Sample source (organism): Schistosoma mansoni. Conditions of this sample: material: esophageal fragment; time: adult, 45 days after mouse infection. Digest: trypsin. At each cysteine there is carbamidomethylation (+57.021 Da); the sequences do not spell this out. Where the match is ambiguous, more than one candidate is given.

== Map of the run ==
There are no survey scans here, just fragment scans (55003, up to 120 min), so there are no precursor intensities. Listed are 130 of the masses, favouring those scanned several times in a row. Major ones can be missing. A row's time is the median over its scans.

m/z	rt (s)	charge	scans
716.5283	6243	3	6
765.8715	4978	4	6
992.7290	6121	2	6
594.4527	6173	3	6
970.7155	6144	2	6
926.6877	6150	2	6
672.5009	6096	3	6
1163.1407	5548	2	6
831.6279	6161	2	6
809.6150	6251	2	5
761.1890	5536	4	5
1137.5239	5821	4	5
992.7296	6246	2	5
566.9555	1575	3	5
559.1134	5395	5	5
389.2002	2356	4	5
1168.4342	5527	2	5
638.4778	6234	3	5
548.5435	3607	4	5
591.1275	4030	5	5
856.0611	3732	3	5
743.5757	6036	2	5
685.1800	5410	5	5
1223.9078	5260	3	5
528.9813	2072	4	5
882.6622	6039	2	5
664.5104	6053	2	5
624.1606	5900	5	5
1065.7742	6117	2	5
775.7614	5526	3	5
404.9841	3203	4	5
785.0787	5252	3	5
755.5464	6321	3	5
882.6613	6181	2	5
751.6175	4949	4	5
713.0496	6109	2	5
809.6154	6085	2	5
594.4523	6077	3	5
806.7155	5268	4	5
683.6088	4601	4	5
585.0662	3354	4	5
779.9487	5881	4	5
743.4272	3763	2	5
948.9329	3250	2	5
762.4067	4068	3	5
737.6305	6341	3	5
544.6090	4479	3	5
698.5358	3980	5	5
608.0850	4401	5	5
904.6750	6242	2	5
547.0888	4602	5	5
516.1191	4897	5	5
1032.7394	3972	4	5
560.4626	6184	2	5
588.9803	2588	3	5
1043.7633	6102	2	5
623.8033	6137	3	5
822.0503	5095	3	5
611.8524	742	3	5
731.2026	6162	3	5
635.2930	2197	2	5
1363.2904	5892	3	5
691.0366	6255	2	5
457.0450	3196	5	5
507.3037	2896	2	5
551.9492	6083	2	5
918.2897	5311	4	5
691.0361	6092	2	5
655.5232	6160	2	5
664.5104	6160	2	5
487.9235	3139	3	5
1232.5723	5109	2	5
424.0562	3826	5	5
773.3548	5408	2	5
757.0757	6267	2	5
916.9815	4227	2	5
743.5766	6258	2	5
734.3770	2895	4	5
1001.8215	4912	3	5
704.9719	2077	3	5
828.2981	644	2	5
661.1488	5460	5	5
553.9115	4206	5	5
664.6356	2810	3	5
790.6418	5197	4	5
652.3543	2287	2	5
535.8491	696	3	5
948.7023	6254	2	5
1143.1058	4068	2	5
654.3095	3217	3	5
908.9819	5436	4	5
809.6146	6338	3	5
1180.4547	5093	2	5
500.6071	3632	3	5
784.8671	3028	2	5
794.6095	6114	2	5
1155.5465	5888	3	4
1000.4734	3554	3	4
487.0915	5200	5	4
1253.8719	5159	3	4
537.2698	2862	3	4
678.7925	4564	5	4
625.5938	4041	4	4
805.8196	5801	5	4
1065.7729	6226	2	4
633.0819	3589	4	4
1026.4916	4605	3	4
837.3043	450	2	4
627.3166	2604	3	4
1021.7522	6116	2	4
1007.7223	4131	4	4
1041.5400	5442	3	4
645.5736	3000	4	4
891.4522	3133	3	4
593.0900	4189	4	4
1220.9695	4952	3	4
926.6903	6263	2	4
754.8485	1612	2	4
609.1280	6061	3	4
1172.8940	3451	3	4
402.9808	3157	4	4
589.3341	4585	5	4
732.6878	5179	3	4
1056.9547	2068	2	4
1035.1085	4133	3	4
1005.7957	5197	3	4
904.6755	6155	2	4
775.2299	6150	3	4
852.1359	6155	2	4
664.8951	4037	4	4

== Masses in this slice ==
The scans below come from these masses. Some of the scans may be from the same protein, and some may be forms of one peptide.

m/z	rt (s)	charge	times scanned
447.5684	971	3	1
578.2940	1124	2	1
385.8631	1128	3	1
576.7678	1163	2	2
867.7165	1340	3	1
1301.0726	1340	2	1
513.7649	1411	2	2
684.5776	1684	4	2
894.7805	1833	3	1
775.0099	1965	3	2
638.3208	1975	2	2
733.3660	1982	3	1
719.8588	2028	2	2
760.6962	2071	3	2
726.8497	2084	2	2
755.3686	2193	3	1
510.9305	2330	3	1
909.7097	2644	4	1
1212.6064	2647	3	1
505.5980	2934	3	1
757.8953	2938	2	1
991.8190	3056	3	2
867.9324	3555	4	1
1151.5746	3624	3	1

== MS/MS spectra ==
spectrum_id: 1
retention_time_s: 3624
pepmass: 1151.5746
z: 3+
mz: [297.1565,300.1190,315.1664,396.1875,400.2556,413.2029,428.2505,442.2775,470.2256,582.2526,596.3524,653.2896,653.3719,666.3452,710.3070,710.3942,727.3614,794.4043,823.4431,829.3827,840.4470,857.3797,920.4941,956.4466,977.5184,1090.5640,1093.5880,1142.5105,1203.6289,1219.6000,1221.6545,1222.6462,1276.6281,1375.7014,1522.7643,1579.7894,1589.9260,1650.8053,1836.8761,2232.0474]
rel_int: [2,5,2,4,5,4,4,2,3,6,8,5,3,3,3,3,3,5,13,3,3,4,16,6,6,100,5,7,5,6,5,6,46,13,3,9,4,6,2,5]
Likeliest peptide: GLSGLP(ox)GEIGPVGAP(ox)GPQGEAGFVGEP(ox)GPP(ox)GGPGPIGR
Confidence in the match: 70%
Other candidates: -
Source protein: Putative collagen alpha-1(V) chain (A0A5K4FDX2), if the peptide is right
Annotated peaks: b_4-H2O 297.1565; int P(ox)GE 300.1190; b_4 315.1664; int P(ox)GPQ 396.1875; a_5 400.2556; int LP(ox)GE 413.2029; b_5 428.2505; y_4 442.2775; int P(ox)GEIG 470.2256; int P(ox)GPQGE 582.2526; y_6 596.3524; y_7 653.3719; y_8 710.3942; b_8 727.3614; y_9 823.4431; b_9 840.4470; y_10 920.4941; y_11 977.5184; y_12 1090.5640; b_12 1093.5880; b_14-H2O 1203.6289; y_13 1219.6000; b_14 1221.6545; y_14 1276.6281; y_15 1375.7014; y_16 1522.7643; y_17 1579.7894; y_20 1836.8761

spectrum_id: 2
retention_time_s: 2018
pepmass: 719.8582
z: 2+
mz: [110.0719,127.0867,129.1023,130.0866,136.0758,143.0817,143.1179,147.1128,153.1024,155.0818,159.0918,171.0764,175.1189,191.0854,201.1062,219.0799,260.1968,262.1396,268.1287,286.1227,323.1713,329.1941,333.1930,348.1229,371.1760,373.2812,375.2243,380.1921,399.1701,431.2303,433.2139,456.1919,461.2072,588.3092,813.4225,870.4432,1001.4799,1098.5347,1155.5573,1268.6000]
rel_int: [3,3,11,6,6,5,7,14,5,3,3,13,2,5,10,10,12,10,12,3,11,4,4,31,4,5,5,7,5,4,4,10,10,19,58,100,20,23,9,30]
Likeliest peptide: GIP(ox)GPMGPQGTTGPR
Confidence in the match: 99%
Other candidates: -
Source protein: Putative collagen alpha-1(V) chain (A0A5K4FDX2)
Annotated peaks: int GP-CO 127.0867; int P(ox)G-CO 143.0817; a_2 143.1179; b_2-H2O 153.1024; int GP 155.0818; int P(ox)G 171.0764; y_1 175.1189; int P(ox)GP 268.1287; int GPM 286.1227; b_4-H2O 323.1713; y_3 329.1941; int P(ox)GPM 399.1701; int P(ox)GPMG 456.1919; y_6 588.3092; y_8 813.4225; y_9 870.4432; y_10 1001.4799; y_11 1098.5347; y_12 1155.5573; y_13 1268.6000

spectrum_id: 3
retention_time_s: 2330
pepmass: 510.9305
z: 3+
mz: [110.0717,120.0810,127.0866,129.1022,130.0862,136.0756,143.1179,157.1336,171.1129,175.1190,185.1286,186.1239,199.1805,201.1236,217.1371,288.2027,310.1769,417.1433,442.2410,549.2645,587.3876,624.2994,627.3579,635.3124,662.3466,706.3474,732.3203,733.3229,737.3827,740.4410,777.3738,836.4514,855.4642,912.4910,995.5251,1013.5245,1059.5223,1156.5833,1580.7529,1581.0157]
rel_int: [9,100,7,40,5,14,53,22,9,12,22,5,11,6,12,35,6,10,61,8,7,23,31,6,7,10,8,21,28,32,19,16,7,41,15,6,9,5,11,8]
Likeliest peptide: GLFGPM(ox)GDIGKP(ox)GPR
Confidence in the match: 60%
Other candidates: GLFGP(ox)MGDIGKP(ox)GPR, probability 5%
These differ only in where the modification sits.
Source protein: Putative collagen alpha-1(V) chain (A0A5K4FDX2), if the peptide is right
Annotated peaks for the leading candidate: immonium F 120.0810; a_2 143.1179; b_2 171.1129; y_1 175.1190; int GK 186.1239; int PM(ox)GD 417.1433; y_4 442.2410; y_6 627.3579; y_14²⁺ 737.3827; y_7 740.4410; y_8 855.4642; y_9 912.4910; y_10-CH4SO 995.5251; y_10 1059.5223; y_11 1156.5833

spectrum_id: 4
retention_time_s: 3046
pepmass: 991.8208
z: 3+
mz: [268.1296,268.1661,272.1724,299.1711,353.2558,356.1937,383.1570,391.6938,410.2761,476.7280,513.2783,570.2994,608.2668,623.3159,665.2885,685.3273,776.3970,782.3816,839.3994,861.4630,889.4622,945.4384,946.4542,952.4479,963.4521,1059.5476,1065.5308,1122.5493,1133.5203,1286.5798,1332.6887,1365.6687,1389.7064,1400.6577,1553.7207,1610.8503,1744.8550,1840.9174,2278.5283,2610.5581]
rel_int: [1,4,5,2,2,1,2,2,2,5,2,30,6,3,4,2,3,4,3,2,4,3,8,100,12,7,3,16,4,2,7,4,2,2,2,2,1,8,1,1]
Likeliest peptide: GLQGPP(ox)GPGGEP(ox)GPP(ox)GPSGPLGIP(ox)GPDGPSGPR
Confidence in the match: 60%
Other candidates: -
Source protein: Putative collagen alpha-1(V) chain (A0A5K4FDX2), if the peptide is right
Annotated peaks: int GPP(ox) 268.1296; int GPL 268.1661; y_2 272.1724; b_3 299.1711; b_4 356.1937; int P(ox)GPD 383.1570; y_8²⁺ 391.6938; y_10²⁺ 476.7280; y_5 513.2783; y_6 570.2994; b_7 623.3159; y_7 685.3273; y_8 782.3816; y_9 839.3994; b_11-H2O 945.4384; y_10 952.4479; b_11 963.4521; y_11 1065.5308; y_12 1122.5493; b_13 1133.5203; y_14 1332.6887; y_15 1389.7064; y_20 1840.9174

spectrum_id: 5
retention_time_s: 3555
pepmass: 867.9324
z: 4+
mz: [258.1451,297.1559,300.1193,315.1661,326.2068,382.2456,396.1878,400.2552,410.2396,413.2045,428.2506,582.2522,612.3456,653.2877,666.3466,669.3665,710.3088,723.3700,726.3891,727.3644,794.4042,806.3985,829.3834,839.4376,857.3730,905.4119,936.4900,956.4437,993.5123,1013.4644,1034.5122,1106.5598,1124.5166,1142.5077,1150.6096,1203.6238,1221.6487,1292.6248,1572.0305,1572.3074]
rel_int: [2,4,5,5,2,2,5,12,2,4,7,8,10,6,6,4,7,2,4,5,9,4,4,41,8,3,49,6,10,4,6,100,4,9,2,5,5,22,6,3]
Likeliest peptide: GLSGLP(ox)GEIGPVGAP(ox)GPQGEAGFVGEP(ox)GPP(ox)GGP(ox)GPIGR
Confidence in the match: 35%
Other candidates: -
Source protein: Putative collagen alpha-1(V) chain (A0A5K4FDX2), if the peptide is right
Annotated peaks: b_3 258.1451; b_4-H2O 297.1559; int P(ox)GE 300.1193; b_4 315.1661; int P(ox)GPQ 396.1878; a_5 400.2552; b_5-H2O 410.2396; int LP(ox)GE 413.2045; b_5 428.2506; int P(ox)GPQGE 582.2522; y_6 612.3456; y_7 669.3665; y_8 726.3891; b_8 727.3644; y_9 839.4376; y_10 936.4900; y_11 993.5123; y_12 1106.5598; b_13 1150.6096; b_14 1221.6487; y_14 1292.6248

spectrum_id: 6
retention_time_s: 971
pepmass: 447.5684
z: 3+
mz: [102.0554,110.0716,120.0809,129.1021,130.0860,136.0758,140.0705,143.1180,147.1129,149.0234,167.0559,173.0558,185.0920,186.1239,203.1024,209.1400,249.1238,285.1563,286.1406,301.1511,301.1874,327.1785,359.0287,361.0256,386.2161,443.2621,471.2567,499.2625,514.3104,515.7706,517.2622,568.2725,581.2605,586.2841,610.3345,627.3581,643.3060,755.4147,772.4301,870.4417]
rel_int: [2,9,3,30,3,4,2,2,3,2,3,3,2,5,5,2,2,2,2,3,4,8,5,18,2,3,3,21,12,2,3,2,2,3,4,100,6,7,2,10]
Likeliest peptide: GKDGIDGAP(ox)GRPGK
Confidence in the match: 90%
Other candidates: -
Source protein: Putative collagen alpha-1(V) chain (A0A5K4FDX2)
Annotated peaks: y_1-H2O 129.1021; y_1-NH3 130.0860; y_1 147.1129; int DG 173.0558; int AP(ox) 185.0920; b_2 186.1239; int DGI 286.1406; b_3 301.1511; y_3 301.1874; int P(ox)GR 327.1785; a_5 443.2621; b_5 471.2567; y_5 514.3104; b_6-H2O 568.2725; b_6 586.2841; y_6-NH3 610.3345; y_6 627.3581; b_7 643.3060; y_8 755.4147; y_9 870.4417

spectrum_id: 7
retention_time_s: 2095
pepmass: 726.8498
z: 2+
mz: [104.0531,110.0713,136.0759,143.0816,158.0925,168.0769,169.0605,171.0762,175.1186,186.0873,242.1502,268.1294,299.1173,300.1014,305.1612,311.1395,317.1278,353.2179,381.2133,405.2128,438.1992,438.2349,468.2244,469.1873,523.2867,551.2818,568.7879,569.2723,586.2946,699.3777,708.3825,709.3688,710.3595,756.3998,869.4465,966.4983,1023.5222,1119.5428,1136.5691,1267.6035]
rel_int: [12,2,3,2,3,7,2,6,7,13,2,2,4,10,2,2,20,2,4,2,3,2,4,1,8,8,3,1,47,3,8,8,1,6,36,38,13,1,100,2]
Likeliest peptide: QGMP(ox)GPP(ox)GLP(ox)GPSGR
Confidence in the match: 70%
Other candidates: -
Source protein: Putative collagen alpha-1(V) chain (A0A5K4FDX2), if the peptide is right
Annotated peaks: immonium M 104.0531; int P(ox)G-CO 143.0816; a_2 158.0925; b_2-H2O 168.0769; b_2-NH3 169.0605; int P(ox)G 171.0762; y_1 175.1186; b_2 186.0873; int P(ox)GP 268.1294; b_3-H2O 299.1173; b_3-NH3 300.1014; b_3 317.1278; int PP(ox)GL 381.2133; int P(ox)GPP(ox)G 438.1992; b_5-H2O 469.1873; int P(ox)GPP(ox)GL 551.2818; y_12²⁺ 568.7879; y_6-NH3 569.2723; y_6 586.2946; y_7 699.3777; y_8 756.3998; y_9 869.4465; y_10 966.4983; y_11 1023.5222; y_12-NH3 1119.5428; y_12 1136.5691; y_13 1267.6035

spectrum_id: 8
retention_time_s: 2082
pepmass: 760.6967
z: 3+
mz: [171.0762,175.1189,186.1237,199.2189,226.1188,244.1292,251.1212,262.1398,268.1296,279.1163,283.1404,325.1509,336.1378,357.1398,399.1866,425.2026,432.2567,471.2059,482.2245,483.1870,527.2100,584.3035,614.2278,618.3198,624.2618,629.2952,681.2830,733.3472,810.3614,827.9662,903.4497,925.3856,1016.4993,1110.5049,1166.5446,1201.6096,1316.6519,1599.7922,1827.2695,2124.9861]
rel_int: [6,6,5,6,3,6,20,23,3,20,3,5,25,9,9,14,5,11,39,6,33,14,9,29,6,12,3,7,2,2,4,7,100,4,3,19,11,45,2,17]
Likeliest peptide: GP(ox)PGPSGDP(ox)GIDGKP(ox)GLDGESGLR
Confidence in the match: 40%
Other candidates: GPP(ox)GPSGDP(ox)GIDGKP(ox)GLDGESGLR, probability 30%
These differ only in where the modification sits.
Source protein: Putative collagen alpha-1(V) chain (A0A5K4FDX2), if the peptide is right
Annotated peaks for the leading candidate: b_2 171.0762; y_1 175.1189; int GK 186.1237; b_3 268.1296; b_4 325.1509; int PSGD 357.1398; int DP(ox)GI 399.1866; y_4 432.2567; int PSGDP(ox)G 527.2100; int P(ox)GIDGK 584.3035; y_6 618.3198; b_8 681.2830; y_7 733.3472; y_9 903.4497; y_10 1016.4993; y_12 1201.6096; y_13 1316.6519; y_16 1599.7922

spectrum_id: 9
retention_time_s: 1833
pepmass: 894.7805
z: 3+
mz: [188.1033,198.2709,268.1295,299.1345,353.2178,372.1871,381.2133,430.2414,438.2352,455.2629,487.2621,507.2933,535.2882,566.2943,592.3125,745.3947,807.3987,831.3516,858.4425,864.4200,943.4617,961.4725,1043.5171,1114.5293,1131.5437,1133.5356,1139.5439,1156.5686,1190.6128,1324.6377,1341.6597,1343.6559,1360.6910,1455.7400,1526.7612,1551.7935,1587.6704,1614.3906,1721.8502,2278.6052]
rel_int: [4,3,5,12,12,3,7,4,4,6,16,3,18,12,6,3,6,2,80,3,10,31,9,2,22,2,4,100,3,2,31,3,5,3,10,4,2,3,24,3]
Likeliest peptide: unknown

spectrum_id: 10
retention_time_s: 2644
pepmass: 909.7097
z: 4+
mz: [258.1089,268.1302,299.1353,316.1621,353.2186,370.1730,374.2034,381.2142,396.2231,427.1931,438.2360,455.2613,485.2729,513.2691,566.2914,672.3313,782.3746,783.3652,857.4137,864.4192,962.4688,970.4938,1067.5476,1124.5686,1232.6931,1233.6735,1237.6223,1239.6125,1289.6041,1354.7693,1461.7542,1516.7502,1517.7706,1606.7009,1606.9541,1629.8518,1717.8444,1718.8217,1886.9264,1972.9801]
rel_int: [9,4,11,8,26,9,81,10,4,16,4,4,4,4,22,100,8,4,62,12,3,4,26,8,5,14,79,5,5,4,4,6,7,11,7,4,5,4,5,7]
Likeliest peptide: VGVP(ox)GSP(ox)GSIGGIGDRGPP(ox)GPIGPSGQP(ox)GPIGQP(ox)GQP(ox)GGK
Confidence in the match: 35%
Other candidates: -
Source protein: Putative collagen alpha-1(V) chain (A0A5K4FDX2), if the peptide is right
Annotated peaks: int P(ox)GS 258.1089; int GPP(ox) 268.1302; int GQP(ox) 299.1353; int PSGQ 370.1730; y_4 374.2034; int P(ox)GPI 381.2142; int PIGQ 396.2231; int QP(ox)GQ 427.1931; int P(ox)GPIG 438.2360; a_6 485.2729; b_6 513.2691; int P(ox)GPIGQ 566.2914; y_7 672.3313; y_8-NH3 783.3652; y_9 857.4137; y_10 970.4938; y_11 1067.5476; y_12 1124.5686; y_13 1237.6223

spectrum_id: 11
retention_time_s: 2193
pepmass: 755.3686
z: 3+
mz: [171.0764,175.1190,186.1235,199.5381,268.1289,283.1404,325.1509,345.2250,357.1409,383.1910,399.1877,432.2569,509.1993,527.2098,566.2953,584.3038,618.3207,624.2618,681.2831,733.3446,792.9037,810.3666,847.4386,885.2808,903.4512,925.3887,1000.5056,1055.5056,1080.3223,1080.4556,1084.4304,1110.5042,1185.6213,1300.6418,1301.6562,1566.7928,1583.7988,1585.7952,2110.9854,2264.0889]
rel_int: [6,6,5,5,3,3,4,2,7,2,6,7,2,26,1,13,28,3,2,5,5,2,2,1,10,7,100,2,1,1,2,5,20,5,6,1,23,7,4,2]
Likeliest peptide: GPP(ox)GPSGDP(ox)GIDGKPGLDGESGLR
Confidence in the match: 65%
Other candidates: GP(ox)PGPSGDP(ox)GIDGKPGLDGESGLR, probability 10%
These differ only in where the modification sits.
Source protein: Putative collagen alpha-1(V) chain (A0A5K4FDX2), if the peptide is right
Annotated peaks for the leading candidate: int P(ox)G 171.0764; y_1 175.1190; int GK 186.1235; b_3 268.1289; b_4 325.1509; y_3 345.2250; int PSGD 357.1409; int PGLD 383.1910; int DP(ox)GI 399.1877; y_4 432.2569; int P(ox)GPSGD 527.2098; y_12-H2O²⁺ 584.3038; y_6 618.3207; b_8 681.2831; y_7 733.3446; y_9 903.4512; y_10 1000.5056; y_22²⁺ 1055.5056; y_12 1185.6213; y_13 1300.6418; y_13 M+1 1301.6562; y_16 1583.7988; precursor 2264.0889

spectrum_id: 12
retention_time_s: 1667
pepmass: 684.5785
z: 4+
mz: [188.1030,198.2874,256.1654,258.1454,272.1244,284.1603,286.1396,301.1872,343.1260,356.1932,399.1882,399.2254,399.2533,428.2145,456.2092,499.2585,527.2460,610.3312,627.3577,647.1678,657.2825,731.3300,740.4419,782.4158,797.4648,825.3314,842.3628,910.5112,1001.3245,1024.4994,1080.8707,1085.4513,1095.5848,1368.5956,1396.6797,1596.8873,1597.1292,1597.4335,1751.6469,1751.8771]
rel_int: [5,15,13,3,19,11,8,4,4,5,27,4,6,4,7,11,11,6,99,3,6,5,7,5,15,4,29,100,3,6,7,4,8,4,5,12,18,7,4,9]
Likeliest peptide: GEVGDP(ox)GIDGAP(ox)GGKGEDGQP(ox)GLP(ox)GRPGK
Confidence in the match: 30%
Other candidates: -
Source protein: Putative collagen alpha-1(V) chain (A0A5K4FDX2), if the peptide is right
Annotated peaks: a_3 258.1454; int VGD 272.1244; y_3-NH3 284.1603; b_3 286.1396; y_3 301.1872; int GDP(ox)G 343.1260; int P(ox)GGK 356.1932; int DP(ox)GI 399.1882; int P(ox)GIDG 456.2092; int P(ox)GIDGA 527.2460; y_6-NH3 610.3312; y_6 627.3577; y_7 740.4419; y_8 797.4648; y_9 910.5112; y_11 1095.5848; y_14 1396.6797; y_18 1751.8771

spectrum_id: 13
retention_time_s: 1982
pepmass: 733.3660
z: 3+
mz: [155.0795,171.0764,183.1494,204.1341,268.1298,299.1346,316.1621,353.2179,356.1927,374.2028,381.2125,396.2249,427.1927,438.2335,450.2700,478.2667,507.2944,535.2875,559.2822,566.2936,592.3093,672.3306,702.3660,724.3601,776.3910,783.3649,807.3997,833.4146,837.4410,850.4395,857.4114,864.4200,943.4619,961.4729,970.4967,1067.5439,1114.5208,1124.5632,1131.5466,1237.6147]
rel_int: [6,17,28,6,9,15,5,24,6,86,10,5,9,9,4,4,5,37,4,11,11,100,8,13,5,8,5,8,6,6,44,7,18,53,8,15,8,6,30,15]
Likeliest peptide: GPP(ox)GPIGPSGQP(ox)GPIGQP(ox)GQP(ox)GGK
Confidence in the match: 50%
Other candidates: GP(ox)PGPIGPSGQP(ox)GPIGQP(ox)GQP(ox)GGK, probability 20%
These differ only in where the modification sits.
Source protein: Putative collagen alpha-1(V) chain (A0A5K4FDX2), if the peptide is right
Annotated peaks for the leading candidate: b_2 155.0795; int P(ox)G 171.0764; y_2 204.1341; b_3 268.1298; int GQP(ox) 299.1346; y_4-H2O 356.1927; y_4 374.2028; int P(ox)GPI 381.2125; int PIGQ 396.2249; int QP(ox)GQ 427.1927; int P(ox)GPIG 438.2335; int PP(ox)GPI 478.2667; a_6 507.2944; b_6 535.2875; y_6 559.2822; int P(ox)GPIGQ 566.2936; b_7 592.3093; y_7 672.3306; b_9 776.3910; y_8-NH3 783.3649; b_10 833.4146; y_9 857.4114; b_11-H2O 943.4619; b_11 961.4729; y_10 970.4967; y_11 1067.5439; b_13-NH3 1114.5208; y_12 1124.5632; b_13 1131.5466; y_13 1237.6147

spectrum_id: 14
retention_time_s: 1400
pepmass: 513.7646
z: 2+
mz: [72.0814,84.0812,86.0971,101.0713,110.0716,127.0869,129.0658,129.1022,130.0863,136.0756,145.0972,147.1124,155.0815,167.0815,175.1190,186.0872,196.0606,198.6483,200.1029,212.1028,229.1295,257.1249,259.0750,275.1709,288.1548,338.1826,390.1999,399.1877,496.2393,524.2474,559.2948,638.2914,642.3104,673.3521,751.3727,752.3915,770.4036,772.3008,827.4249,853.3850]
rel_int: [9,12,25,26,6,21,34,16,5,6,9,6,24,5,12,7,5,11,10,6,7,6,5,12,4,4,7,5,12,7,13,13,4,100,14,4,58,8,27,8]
Likeliest peptide: GAAGPP(ox)GIDGAK
Confidence in the match: 70%
Other candidates: -
Source protein: Putative collagen alpha-1(V) chain (A0A5K4FDX2), if the peptide is right
Annotated peaks: immonium K-NH3 84.0812; immonium L/I 86.0971; a_2 101.0713; int GP-CO 127.0869; b_2 129.0658; y_1-H2O 129.1022; y_1-NH3 130.0863; y_1 147.1124; int GP 155.0815; b_3 200.1029; a_4 229.1295; b_4 257.1249; y_3 275.1709; y_4 390.1999; int P(ox)GID 399.1877; int PP(ox)GID 496.2393; b_7 524.2474; y_7 673.3521; y_8-H2O 752.3915; y_8 770.4036; y_9 827.4249

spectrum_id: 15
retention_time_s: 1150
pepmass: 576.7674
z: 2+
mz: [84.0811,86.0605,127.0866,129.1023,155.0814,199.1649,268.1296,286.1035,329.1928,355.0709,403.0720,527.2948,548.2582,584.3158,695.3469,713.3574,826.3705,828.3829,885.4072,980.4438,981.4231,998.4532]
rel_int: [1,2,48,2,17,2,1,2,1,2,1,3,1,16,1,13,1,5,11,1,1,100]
Likeliest peptide: GPP(ox)GDEGPTGPR
Confidence in the match: 90%
Other candidates: -
Source protein: Putative collagen alpha-1(V) chain (A0A5K4FDX2)
Annotated peaks: a_2 127.0866; b_2 155.0814; b_3 268.1296; int P(ox)GD 286.1035; y_3 329.1928; y_5 527.2948; y_11²⁺ 548.2582; y_6 584.3158; y_7-H2O 695.3469; y_7 713.3574; y_8 828.3829; y_9 885.4072; y_10-H2O 980.4438; y_10-NH3 981.4231; y_10 998.4532

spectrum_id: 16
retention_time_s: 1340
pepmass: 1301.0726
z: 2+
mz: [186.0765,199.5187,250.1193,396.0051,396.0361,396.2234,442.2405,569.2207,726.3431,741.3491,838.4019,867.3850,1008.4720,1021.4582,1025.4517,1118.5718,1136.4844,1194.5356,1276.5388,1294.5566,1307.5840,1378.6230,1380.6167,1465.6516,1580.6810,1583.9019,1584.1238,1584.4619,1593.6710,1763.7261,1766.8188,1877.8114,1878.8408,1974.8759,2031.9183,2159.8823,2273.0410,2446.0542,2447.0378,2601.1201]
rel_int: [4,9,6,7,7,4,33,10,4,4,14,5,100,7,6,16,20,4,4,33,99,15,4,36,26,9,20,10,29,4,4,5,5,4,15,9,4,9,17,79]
Likeliest peptide: GPP(ox)GEDGPP(ox)GKDSAP(ox)GEP(ox)GPP(ox)GEP(ox)GPR
Confidence in the match: 35%
Other candidates: -
Source protein: Putative collagen alpha-1(V) chain (A0A5K4FDX2), if the peptide is right
Annotated peaks: b_3-H2O 250.1193; int PP(ox)GK 396.2234; y_4 442.2405; b_6 569.2207; y_7 741.3491; y_8 838.4019; y_10 1008.4720; b_11 1021.4582; b_12 1136.4844; y_12 1194.5356; b_14-H2O 1276.5388; b_14 1294.5566; y_13 1307.5840; y_14 1378.6230; y_15 1465.6516; y_16 1580.6810; b_17 1593.6710; b_19 1763.7261; y_19 1878.8408; b_23 2159.8823; y_25 2447.0378; precursor 2601.1201

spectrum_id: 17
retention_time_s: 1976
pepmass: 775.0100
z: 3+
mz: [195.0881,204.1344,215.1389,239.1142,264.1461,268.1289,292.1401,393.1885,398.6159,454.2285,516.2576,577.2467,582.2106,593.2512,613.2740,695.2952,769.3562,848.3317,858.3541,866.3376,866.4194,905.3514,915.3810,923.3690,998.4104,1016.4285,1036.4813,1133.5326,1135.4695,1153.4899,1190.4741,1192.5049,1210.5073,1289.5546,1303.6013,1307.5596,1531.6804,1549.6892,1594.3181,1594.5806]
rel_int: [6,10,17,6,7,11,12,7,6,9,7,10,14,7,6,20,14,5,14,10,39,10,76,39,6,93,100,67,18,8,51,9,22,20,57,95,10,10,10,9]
Likeliest peptide: GPP(ox)GHMGSEGPP(ox)GPP(ox)GPP(ox)AMSYGK
Confidence in the match: 25%
Other candidates: GP(ox)PGHMGSEGPP(ox)GPP(ox)GPPAM(ox)SYGK, probability 10%
These differ only in where the modification sits.
Source protein: Putative collagen alpha-1(V) chain (A0A5K4FDX2), if the peptide is right
Annotated peaks for the leading candidate: int GH 195.0881; y_2 204.1344; b_3 268.1289; y_4 454.2285; b_6 593.2512; y_7 769.3562; b_9-H2O 848.3317; b_9 866.3376; y_8 866.4194; b_10-H2O 905.3514; b_10 923.3690; y_10 1036.4813; y_11 1133.5326; y_13 1303.6013

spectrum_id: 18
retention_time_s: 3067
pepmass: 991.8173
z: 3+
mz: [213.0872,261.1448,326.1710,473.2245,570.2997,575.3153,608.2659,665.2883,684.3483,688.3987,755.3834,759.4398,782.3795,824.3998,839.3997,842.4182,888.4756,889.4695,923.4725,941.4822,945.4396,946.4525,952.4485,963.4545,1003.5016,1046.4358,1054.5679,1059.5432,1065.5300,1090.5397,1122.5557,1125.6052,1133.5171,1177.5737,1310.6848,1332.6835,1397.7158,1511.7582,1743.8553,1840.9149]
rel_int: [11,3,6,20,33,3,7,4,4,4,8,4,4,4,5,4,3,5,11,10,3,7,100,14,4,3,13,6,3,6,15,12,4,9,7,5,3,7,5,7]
Likeliest peptide: GLQGPP(ox)GPGGEP(ox)GPP(ox)GPSGPLGIP(ox)GPDGPSGPR
Confidence in the match: 20%
Other candidates: GLQGPPGP(ox)GGEP(ox)GPP(ox)GPSGPLGIP(ox)GPDGPSGPR, probability 20%
These differ only in where the modification sits.
Source protein: Putative collagen alpha-1(V) chain (A0A5K4FDX2), if the peptide is right
Annotated peaks for the leading candidate: int PD 213.0872; y_6 570.2997; y_8 782.3795; y_9 839.3997; b_11-H2O 945.4396; y_10 952.4485; b_11 963.4545; y_11 1065.5300; y_12 1122.5557; b_13 1133.5171; y_14 1332.6835; y_19 1743.8553; y_20 1840.9149

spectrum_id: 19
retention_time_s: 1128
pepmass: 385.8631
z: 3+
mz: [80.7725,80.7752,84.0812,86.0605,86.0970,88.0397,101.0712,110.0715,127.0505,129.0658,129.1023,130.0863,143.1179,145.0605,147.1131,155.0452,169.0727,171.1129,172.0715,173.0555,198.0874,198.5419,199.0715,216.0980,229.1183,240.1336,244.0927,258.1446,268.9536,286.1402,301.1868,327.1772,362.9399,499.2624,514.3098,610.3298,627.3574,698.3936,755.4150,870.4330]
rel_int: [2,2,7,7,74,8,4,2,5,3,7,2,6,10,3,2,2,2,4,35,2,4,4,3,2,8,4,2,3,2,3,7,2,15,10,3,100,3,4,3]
Compared with scan 6, the neutral mass is about 185.12 Da lighter. Shared peaks include that scan's y_1, y_3, y_5, y_6 and y_8. Moved by the same mass: scan 6's b_5 to 286.1402 (b_3 here).
Likeliest peptide: DGIDGAP(ox)GRPGK
Confidence in the match: 90%
Other candidates: -
Source protein: Putative collagen alpha-1(V) chain (A0A5K4FDX2)
Annotated peaks: immonium K-NH3 84.0812; immonium L/I 86.0970; a_1 88.0397; int GA-CO 101.0712; int GA 129.0658; y_1-H2O 129.1023; y_1-NH3 130.0863; int GI-CO 143.1179; a_2 145.0605; y_1 147.1131; b_2-H2O 155.0452; int GI 171.1129; b_2 173.0555; int ID 229.1183; int DGA 244.0927; a_3 258.1446; b_3 286.1402; y_3 301.1868; int P(ox)GR 327.1772; y_5 514.3098; y_6-NH3 610.3298; y_6 627.3574; y_7 698.3936; y_8 755.4150

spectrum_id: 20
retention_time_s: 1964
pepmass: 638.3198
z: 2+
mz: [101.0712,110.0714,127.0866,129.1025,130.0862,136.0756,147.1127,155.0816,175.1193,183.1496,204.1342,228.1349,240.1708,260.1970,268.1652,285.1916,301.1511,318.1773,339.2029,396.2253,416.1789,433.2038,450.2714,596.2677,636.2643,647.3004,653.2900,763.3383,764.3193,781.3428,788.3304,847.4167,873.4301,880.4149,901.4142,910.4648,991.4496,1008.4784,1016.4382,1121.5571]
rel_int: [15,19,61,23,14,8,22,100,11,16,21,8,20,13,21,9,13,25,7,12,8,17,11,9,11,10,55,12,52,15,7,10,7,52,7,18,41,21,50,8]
Likeliest peptide: GPIQVQGYDNGK
Confidence in the match: 99%
Other candidates: -
Source protein: Putative collagen alpha-1(V) chain (A0A5K4FDX2)
Annotated peaks: immonium Q 101.0712; a_2 127.0866; y_1-H2O 129.1025; y_1-NH3 130.0862; immonium Y 136.0756; y_1 147.1127; b_2 155.0816; y_2 204.1342; int QV 228.1349; a_3 240.1708; b_3 268.1652; y_3-NH3 301.1511; y_3 318.1773; int PIQ 339.2029; b_4 396.2253; y_4-NH3 416.1789; y_4 433.2038; y_5 596.2677; y_6-NH3 636.2643; y_6 653.2900; y_7-H2O 763.3383; y_7-NH3 764.3193; y_7 781.3428; y_8 880.4149; y_9-NH3 991.4496; y_9 1008.4784; y_10 1121.5571

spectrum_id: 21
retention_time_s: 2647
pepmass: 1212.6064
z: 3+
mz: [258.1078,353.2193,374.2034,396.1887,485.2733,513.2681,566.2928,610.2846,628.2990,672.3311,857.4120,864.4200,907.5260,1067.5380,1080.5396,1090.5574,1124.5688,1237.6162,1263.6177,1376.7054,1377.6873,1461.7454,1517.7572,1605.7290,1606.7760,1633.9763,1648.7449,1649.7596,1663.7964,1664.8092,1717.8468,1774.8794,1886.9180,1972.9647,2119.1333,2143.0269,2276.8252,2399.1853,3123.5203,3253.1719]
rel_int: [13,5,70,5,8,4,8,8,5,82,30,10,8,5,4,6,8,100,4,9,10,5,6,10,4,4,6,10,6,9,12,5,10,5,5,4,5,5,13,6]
Likeliest peptide: VGVP(ox)GSP(ox)GSIGGIGDRGPP(ox)GPIGPSGQP(ox)GPIGQP(ox)GQP(ox)GGK
Confidence in the match: 35%
Other candidates: -
Source protein: Putative collagen alpha-1(V) chain (A0A5K4FDX2), if the peptide is right
Annotated peaks: int P(ox)GS 258.1078; y_4 374.2034; int QP(ox)GP 396.1887; a_6 485.2733; b_6 513.2681; int P(ox)GPIGQ 566.2928; y_7 672.3311; y_9 857.4120; y_11 1067.5380; y_12 1124.5688; y_13 1237.6162; y_27²⁺ 1263.6177; y_17 1606.7760; y_18 1663.7964; y_18 M+1 1664.8092; b_27 2399.1853; y_34 3123.5203

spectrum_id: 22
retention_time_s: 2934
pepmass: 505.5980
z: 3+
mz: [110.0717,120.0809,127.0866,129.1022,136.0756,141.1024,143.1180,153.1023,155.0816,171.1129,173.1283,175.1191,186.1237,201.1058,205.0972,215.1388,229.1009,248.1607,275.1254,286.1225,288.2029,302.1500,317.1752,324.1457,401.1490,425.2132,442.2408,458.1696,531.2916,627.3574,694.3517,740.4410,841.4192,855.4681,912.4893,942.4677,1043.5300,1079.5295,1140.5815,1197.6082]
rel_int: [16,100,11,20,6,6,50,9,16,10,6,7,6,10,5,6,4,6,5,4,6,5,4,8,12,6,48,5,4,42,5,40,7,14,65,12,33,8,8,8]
Likeliest peptide: GLFGPMGDIGKP(ox)GPR
Confidence in the match: 90%
Other candidates: GLFGPMGDIGKPGP(ox)R, probability 5%
These differ only in where the modification sits.
Source protein: Putative collagen alpha-1(V) chain (A0A5K4FDX2)
Annotated peaks for the leading candidate: immonium F 120.0809; int GP-CO 127.0866; a_2 143.1180; b_2-H2O 153.1023; int GP 155.0816; b_2 171.1129; y_1 175.1191; int GK 186.1237; int PM-CO 201.1058; int FG 205.0972; int PM 229.1009; int GPM 286.1225; int FGP 302.1500; int PMGD 401.1490; y_4-NH3 425.2132; y_4 442.2408; y_6 627.3574; y_7 740.4410; y_8 855.4681; y_9 912.4893; y_10 1043.5300; y_11 1140.5815; y_12 1197.6082

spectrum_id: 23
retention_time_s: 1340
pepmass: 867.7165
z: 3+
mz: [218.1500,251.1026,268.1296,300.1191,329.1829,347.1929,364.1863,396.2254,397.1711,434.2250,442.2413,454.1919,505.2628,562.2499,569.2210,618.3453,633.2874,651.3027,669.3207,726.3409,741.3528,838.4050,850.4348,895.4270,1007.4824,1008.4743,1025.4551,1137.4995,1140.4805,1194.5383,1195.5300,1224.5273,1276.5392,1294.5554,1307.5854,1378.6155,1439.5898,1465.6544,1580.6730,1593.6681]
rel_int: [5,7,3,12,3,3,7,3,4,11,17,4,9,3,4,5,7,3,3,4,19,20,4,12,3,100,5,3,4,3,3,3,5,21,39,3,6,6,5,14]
Likeliest peptide: GPP(ox)GEDGPP(ox)GKDSAP(ox)GEP(ox)GPP(ox)GEP(ox)GPR
Confidence in the match: 70%
Other candidates: -
Source protein: Putative collagen alpha-1(V) chain (A0A5K4FDX2), if the peptide is right
Annotated peaks: b_3 268.1296; int P(ox)GE 300.1191; int PP(ox)GK 396.2254; int PP(ox)GE 397.1711; y_4 442.2413; b_5 454.1919; b_6 569.2210; y_7 741.3528; y_8 838.4050; y_9 895.4270; y_10 1008.4743; y_12 1194.5383; b_14-H2O 1276.5392; b_14 1294.5554; y_13 1307.5854; y_14 1378.6155; y_15 1465.6544; y_16 1580.6730; b_17 1593.6681

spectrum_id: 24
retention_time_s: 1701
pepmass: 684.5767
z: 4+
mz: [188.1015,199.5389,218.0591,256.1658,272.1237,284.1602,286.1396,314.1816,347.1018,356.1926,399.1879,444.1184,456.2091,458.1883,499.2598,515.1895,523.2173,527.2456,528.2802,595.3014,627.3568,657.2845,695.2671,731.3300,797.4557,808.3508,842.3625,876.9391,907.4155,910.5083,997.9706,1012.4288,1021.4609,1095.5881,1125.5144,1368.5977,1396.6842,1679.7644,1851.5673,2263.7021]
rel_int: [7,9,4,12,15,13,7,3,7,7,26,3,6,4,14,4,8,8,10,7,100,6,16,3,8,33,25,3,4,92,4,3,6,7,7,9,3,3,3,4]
Likeliest peptide: GEVGDP(ox)GIDGAP(ox)GGKGEDGQP(ox)GLP(ox)GRPGK
Confidence in the match: 20%
Other candidates: GEVGDP(ox)GIDGAP(ox)GGKGEDGQP(ox)GLPGRP(ox)GK, probability 15%
These differ only in where the modification sits.
Source protein: Putative collagen alpha-1(V) chain (A0A5K4FDX2), if the peptide is right
Annotated peaks for the leading candidate: int VGD 272.1237; y_3-NH3 284.1602; b_3 286.1396; y_6²⁺ 314.1816; int P(ox)GGK 356.1926; int DP(ox)GI 399.1879; int P(ox)GIDG 456.2091; b_5 458.1883; int P(ox)GIDGA 527.2456; y_6 627.3568; y_8 797.4557; y_9 910.5083; y_21²⁺ 997.9706; y_11 1095.5881; y_14 1396.6842

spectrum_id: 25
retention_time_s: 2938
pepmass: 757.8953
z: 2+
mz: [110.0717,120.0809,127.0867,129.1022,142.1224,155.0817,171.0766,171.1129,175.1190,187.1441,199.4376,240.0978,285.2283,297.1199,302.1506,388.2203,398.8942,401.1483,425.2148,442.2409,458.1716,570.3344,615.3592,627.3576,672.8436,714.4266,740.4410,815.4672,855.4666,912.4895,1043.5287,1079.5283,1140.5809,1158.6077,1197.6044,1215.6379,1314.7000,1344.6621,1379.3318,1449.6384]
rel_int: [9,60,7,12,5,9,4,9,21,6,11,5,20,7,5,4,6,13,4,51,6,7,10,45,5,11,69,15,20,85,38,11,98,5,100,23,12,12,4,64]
Same neutral mass as scan 22, at another charge and at about the same time. The peaks in common include that scan's y_4, y_6, y_7, y_8, y_9, y_10, y_11 and y_12.
Likeliest peptide: GLFGPMGDIGKP(ox)GPR
Confidence in the match: 90%
Other candidates: GLFGPMGDIGKPGP(ox)R, probability 5%
These differ only in where the modification sits.
Source protein: Putative collagen alpha-1(V) chain (A0A5K4FDX2)
Annotated peaks for the leading candidate: immonium F 120.0809; int GP-CO 127.0867; int GP 155.0817; int P(ox)G 171.0766; b_2 171.1129; y_1 175.1190; int FGP 302.1506; int PMGD 401.1483; y_4-NH3 425.2148; y_4 442.2409; y_5 570.3344; y_6 627.3576; y_13²⁺ 672.8436; y_7 740.4410; y_8 855.4666; y_9 912.4895; y_10 1043.5287; y_11 1140.5809; y_12 1197.6044; y_13 1344.6621
Likely co-fragmented peptide: LTSSTNIQIVGDDLTVTNPKR/3 at m/z 758.08, with y_5 615.3592; y_6 714.4266; y_10 1158.6077; y_11 1215.6379; y_12 1314.7000

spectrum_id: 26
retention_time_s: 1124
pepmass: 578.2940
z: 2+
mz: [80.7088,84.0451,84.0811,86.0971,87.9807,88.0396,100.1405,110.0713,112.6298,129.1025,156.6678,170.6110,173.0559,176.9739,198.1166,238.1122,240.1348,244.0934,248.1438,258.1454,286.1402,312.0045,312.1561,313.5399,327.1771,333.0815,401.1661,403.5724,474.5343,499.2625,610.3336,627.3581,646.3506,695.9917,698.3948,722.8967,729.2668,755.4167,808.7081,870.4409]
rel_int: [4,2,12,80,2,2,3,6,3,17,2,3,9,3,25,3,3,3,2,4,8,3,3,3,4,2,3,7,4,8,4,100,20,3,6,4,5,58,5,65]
Likeliest peptide: DGIDGAPGRP(ox)GK
Confidence in the match: 20%
Other candidates: DGIDGAP(ox)GRPGK, probability 20%
These differ only in where the modification sits.
Source protein: Putative collagen alpha-1(V) chain (A0A5K4FDX2), if the peptide is right
Annotated peaks for the leading candidate: immonium K-NH3 84.0811; immonium L/I 86.0971; a_1 88.0396; y_1-H2O 129.1025; b_2 173.0559; int DGA 244.0934; a_3 258.1454; b_3 286.1402; int GRP(ox) 327.1771; b_4 401.1661; y_6-NH3 610.3336; y_6 627.3581; y_7 698.3948; y_8 755.4167; y_9 870.4409

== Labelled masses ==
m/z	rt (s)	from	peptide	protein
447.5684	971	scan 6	GKDGIDGAP(ox)GRPGK	Putative collagen alpha-1(V) chain (A0A5K4FDX2)
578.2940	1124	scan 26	DGIDGAPGRP(ox)GK (only a guess)	Putative collagen alpha-1(V) chain (A0A5K4FDX2), if the peptide is right
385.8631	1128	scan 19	DGIDGAP(ox)GRPGK	Putative collagen alpha-1(V) chain (A0A5K4FDX2)
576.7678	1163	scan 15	GPP(ox)GDEGPTGPR	Putative collagen alpha-1(V) chain (A0A5K4FDX2)
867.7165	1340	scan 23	GPP(ox)GEDGPP(ox)GKDSAP(ox)GEP(ox)GPP(ox)GEP(ox)GPR (uncertain)	Putative collagen alpha-1(V) chain (A0A5K4FDX2), if the peptide is right
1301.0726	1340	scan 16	GPP(ox)GEDGPP(ox)GKDSAP(ox)GEP(ox)GPP(ox)GEP(ox)GPR (only a guess)	Putative collagen alpha-1(V) chain (A0A5K4FDX2), if the peptide is right
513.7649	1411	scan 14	GAAGPP(ox)GIDGAK (uncertain)	Putative collagen alpha-1(V) chain (A0A5K4FDX2), if the peptide is right
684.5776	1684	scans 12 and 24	GEVGDP(ox)GIDGAP(ox)GGKGEDGQP(ox)GLP(ox)GRPGK (only a guess)	Putative collagen alpha-1(V) chain (A0A5K4FDX2), if the peptide is right
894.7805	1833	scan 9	unknown	-
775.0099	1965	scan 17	GPP(ox)GHMGSEGPP(ox)GPP(ox)GPP(ox)AMSYGK (only a guess)	Putative collagen alpha-1(V) chain (A0A5K4FDX2), if the peptide is right
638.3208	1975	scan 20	GPIQVQGYDNGK	Putative collagen alpha-1(V) chain (A0A5K4FDX2)
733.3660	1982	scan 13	GPP(ox)GPIGPSGQP(ox)GPIGQP(ox)GQP(ox)GGK (uncertain)	Putative collagen alpha-1(V) chain (A0A5K4FDX2), if the peptide is right
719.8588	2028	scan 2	GIP(ox)GPMGPQGTTGPR	Putative collagen alpha-1(V) chain (A0A5K4FDX2)
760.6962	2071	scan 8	GP(ox)PGPSGDP(ox)GIDGKP(ox)GLDGESGLR (only a guess)	Putative collagen alpha-1(V) chain (A0A5K4FDX2), if the peptide is right
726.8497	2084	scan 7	QGMP(ox)GPP(ox)GLP(ox)GPSGR (uncertain)	Putative collagen alpha-1(V) chain (A0A5K4FDX2), if the peptide is right
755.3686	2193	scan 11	GPP(ox)GPSGDP(ox)GIDGKPGLDGESGLR (uncertain)	Putative collagen alpha-1(V) chain (A0A5K4FDX2), if the peptide is right
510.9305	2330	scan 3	GLFGPM(ox)GDIGKP(ox)GPR (uncertain)	Putative collagen alpha-1(V) chain (A0A5K4FDX2), if the peptide is right
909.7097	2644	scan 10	VGVP(ox)GSP(ox)GSIGGIGDRGPP(ox)GPIGPSGQP(ox)GPIGQP(ox)GQP(ox)GGK (only a guess)	Putative collagen alpha-1(V) chain (A0A5K4FDX2), if the peptide is right
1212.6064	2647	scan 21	VGVP(ox)GSP(ox)GSIGGIGDRGPP(ox)GPIGPSGQP(ox)GPIGQP(ox)GQP(ox)GGK (only a guess)	Putative collagen alpha-1(V) chain (A0A5K4FDX2), if the peptide is right
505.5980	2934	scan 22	GLFGPMGDIGKP(ox)GPR (site uncertain)	Putative collagen alpha-1(V) chain (A0A5K4FDX2)
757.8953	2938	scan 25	GLFGPMGDIGKP(ox)GPR (site uncertain)	Putative collagen alpha-1(V) chain (A0A5K4FDX2)
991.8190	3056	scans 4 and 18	GLQGPP(ox)GPGGEP(ox)GPP(ox)GPSGPLGIP(ox)GPDGPSGPR (uncertain)	Putative collagen alpha-1(V) chain (A0A5K4FDX2), if the peptide is right
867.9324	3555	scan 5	GLSGLP(ox)GEIGPVGAP(ox)GPQGEAGFVGEP(ox)GPP(ox)GGP(ox)GPIGR (only a guess)	Putative collagen alpha-1(V) chain (A0A5K4FDX2), if the peptide is right
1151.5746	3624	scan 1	GLSGLP(ox)GEIGPVGAP(ox)GPQGEAGFVGEP(ox)GPP(ox)GGPGPIGR (uncertain)	Putative collagen alpha-1(V) chain (A0A5K4FDX2), if the peptide is right

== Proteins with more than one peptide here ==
- Scans 2, 6, 15, 19, 20, 22 and 25: 6 peptides of Putative collagen alpha-1(V) chain (A0A5K4FDX2). These scans cover residues 308-322, 365-379, 683-694, 745-758 and 838-849 of its 1329 residues. Scans 1, 3, 4, 5, 7, 8, 10, 11, 12, 13, 14, 16, 17, 18, 21, 23, 24 and 26 may belong here too.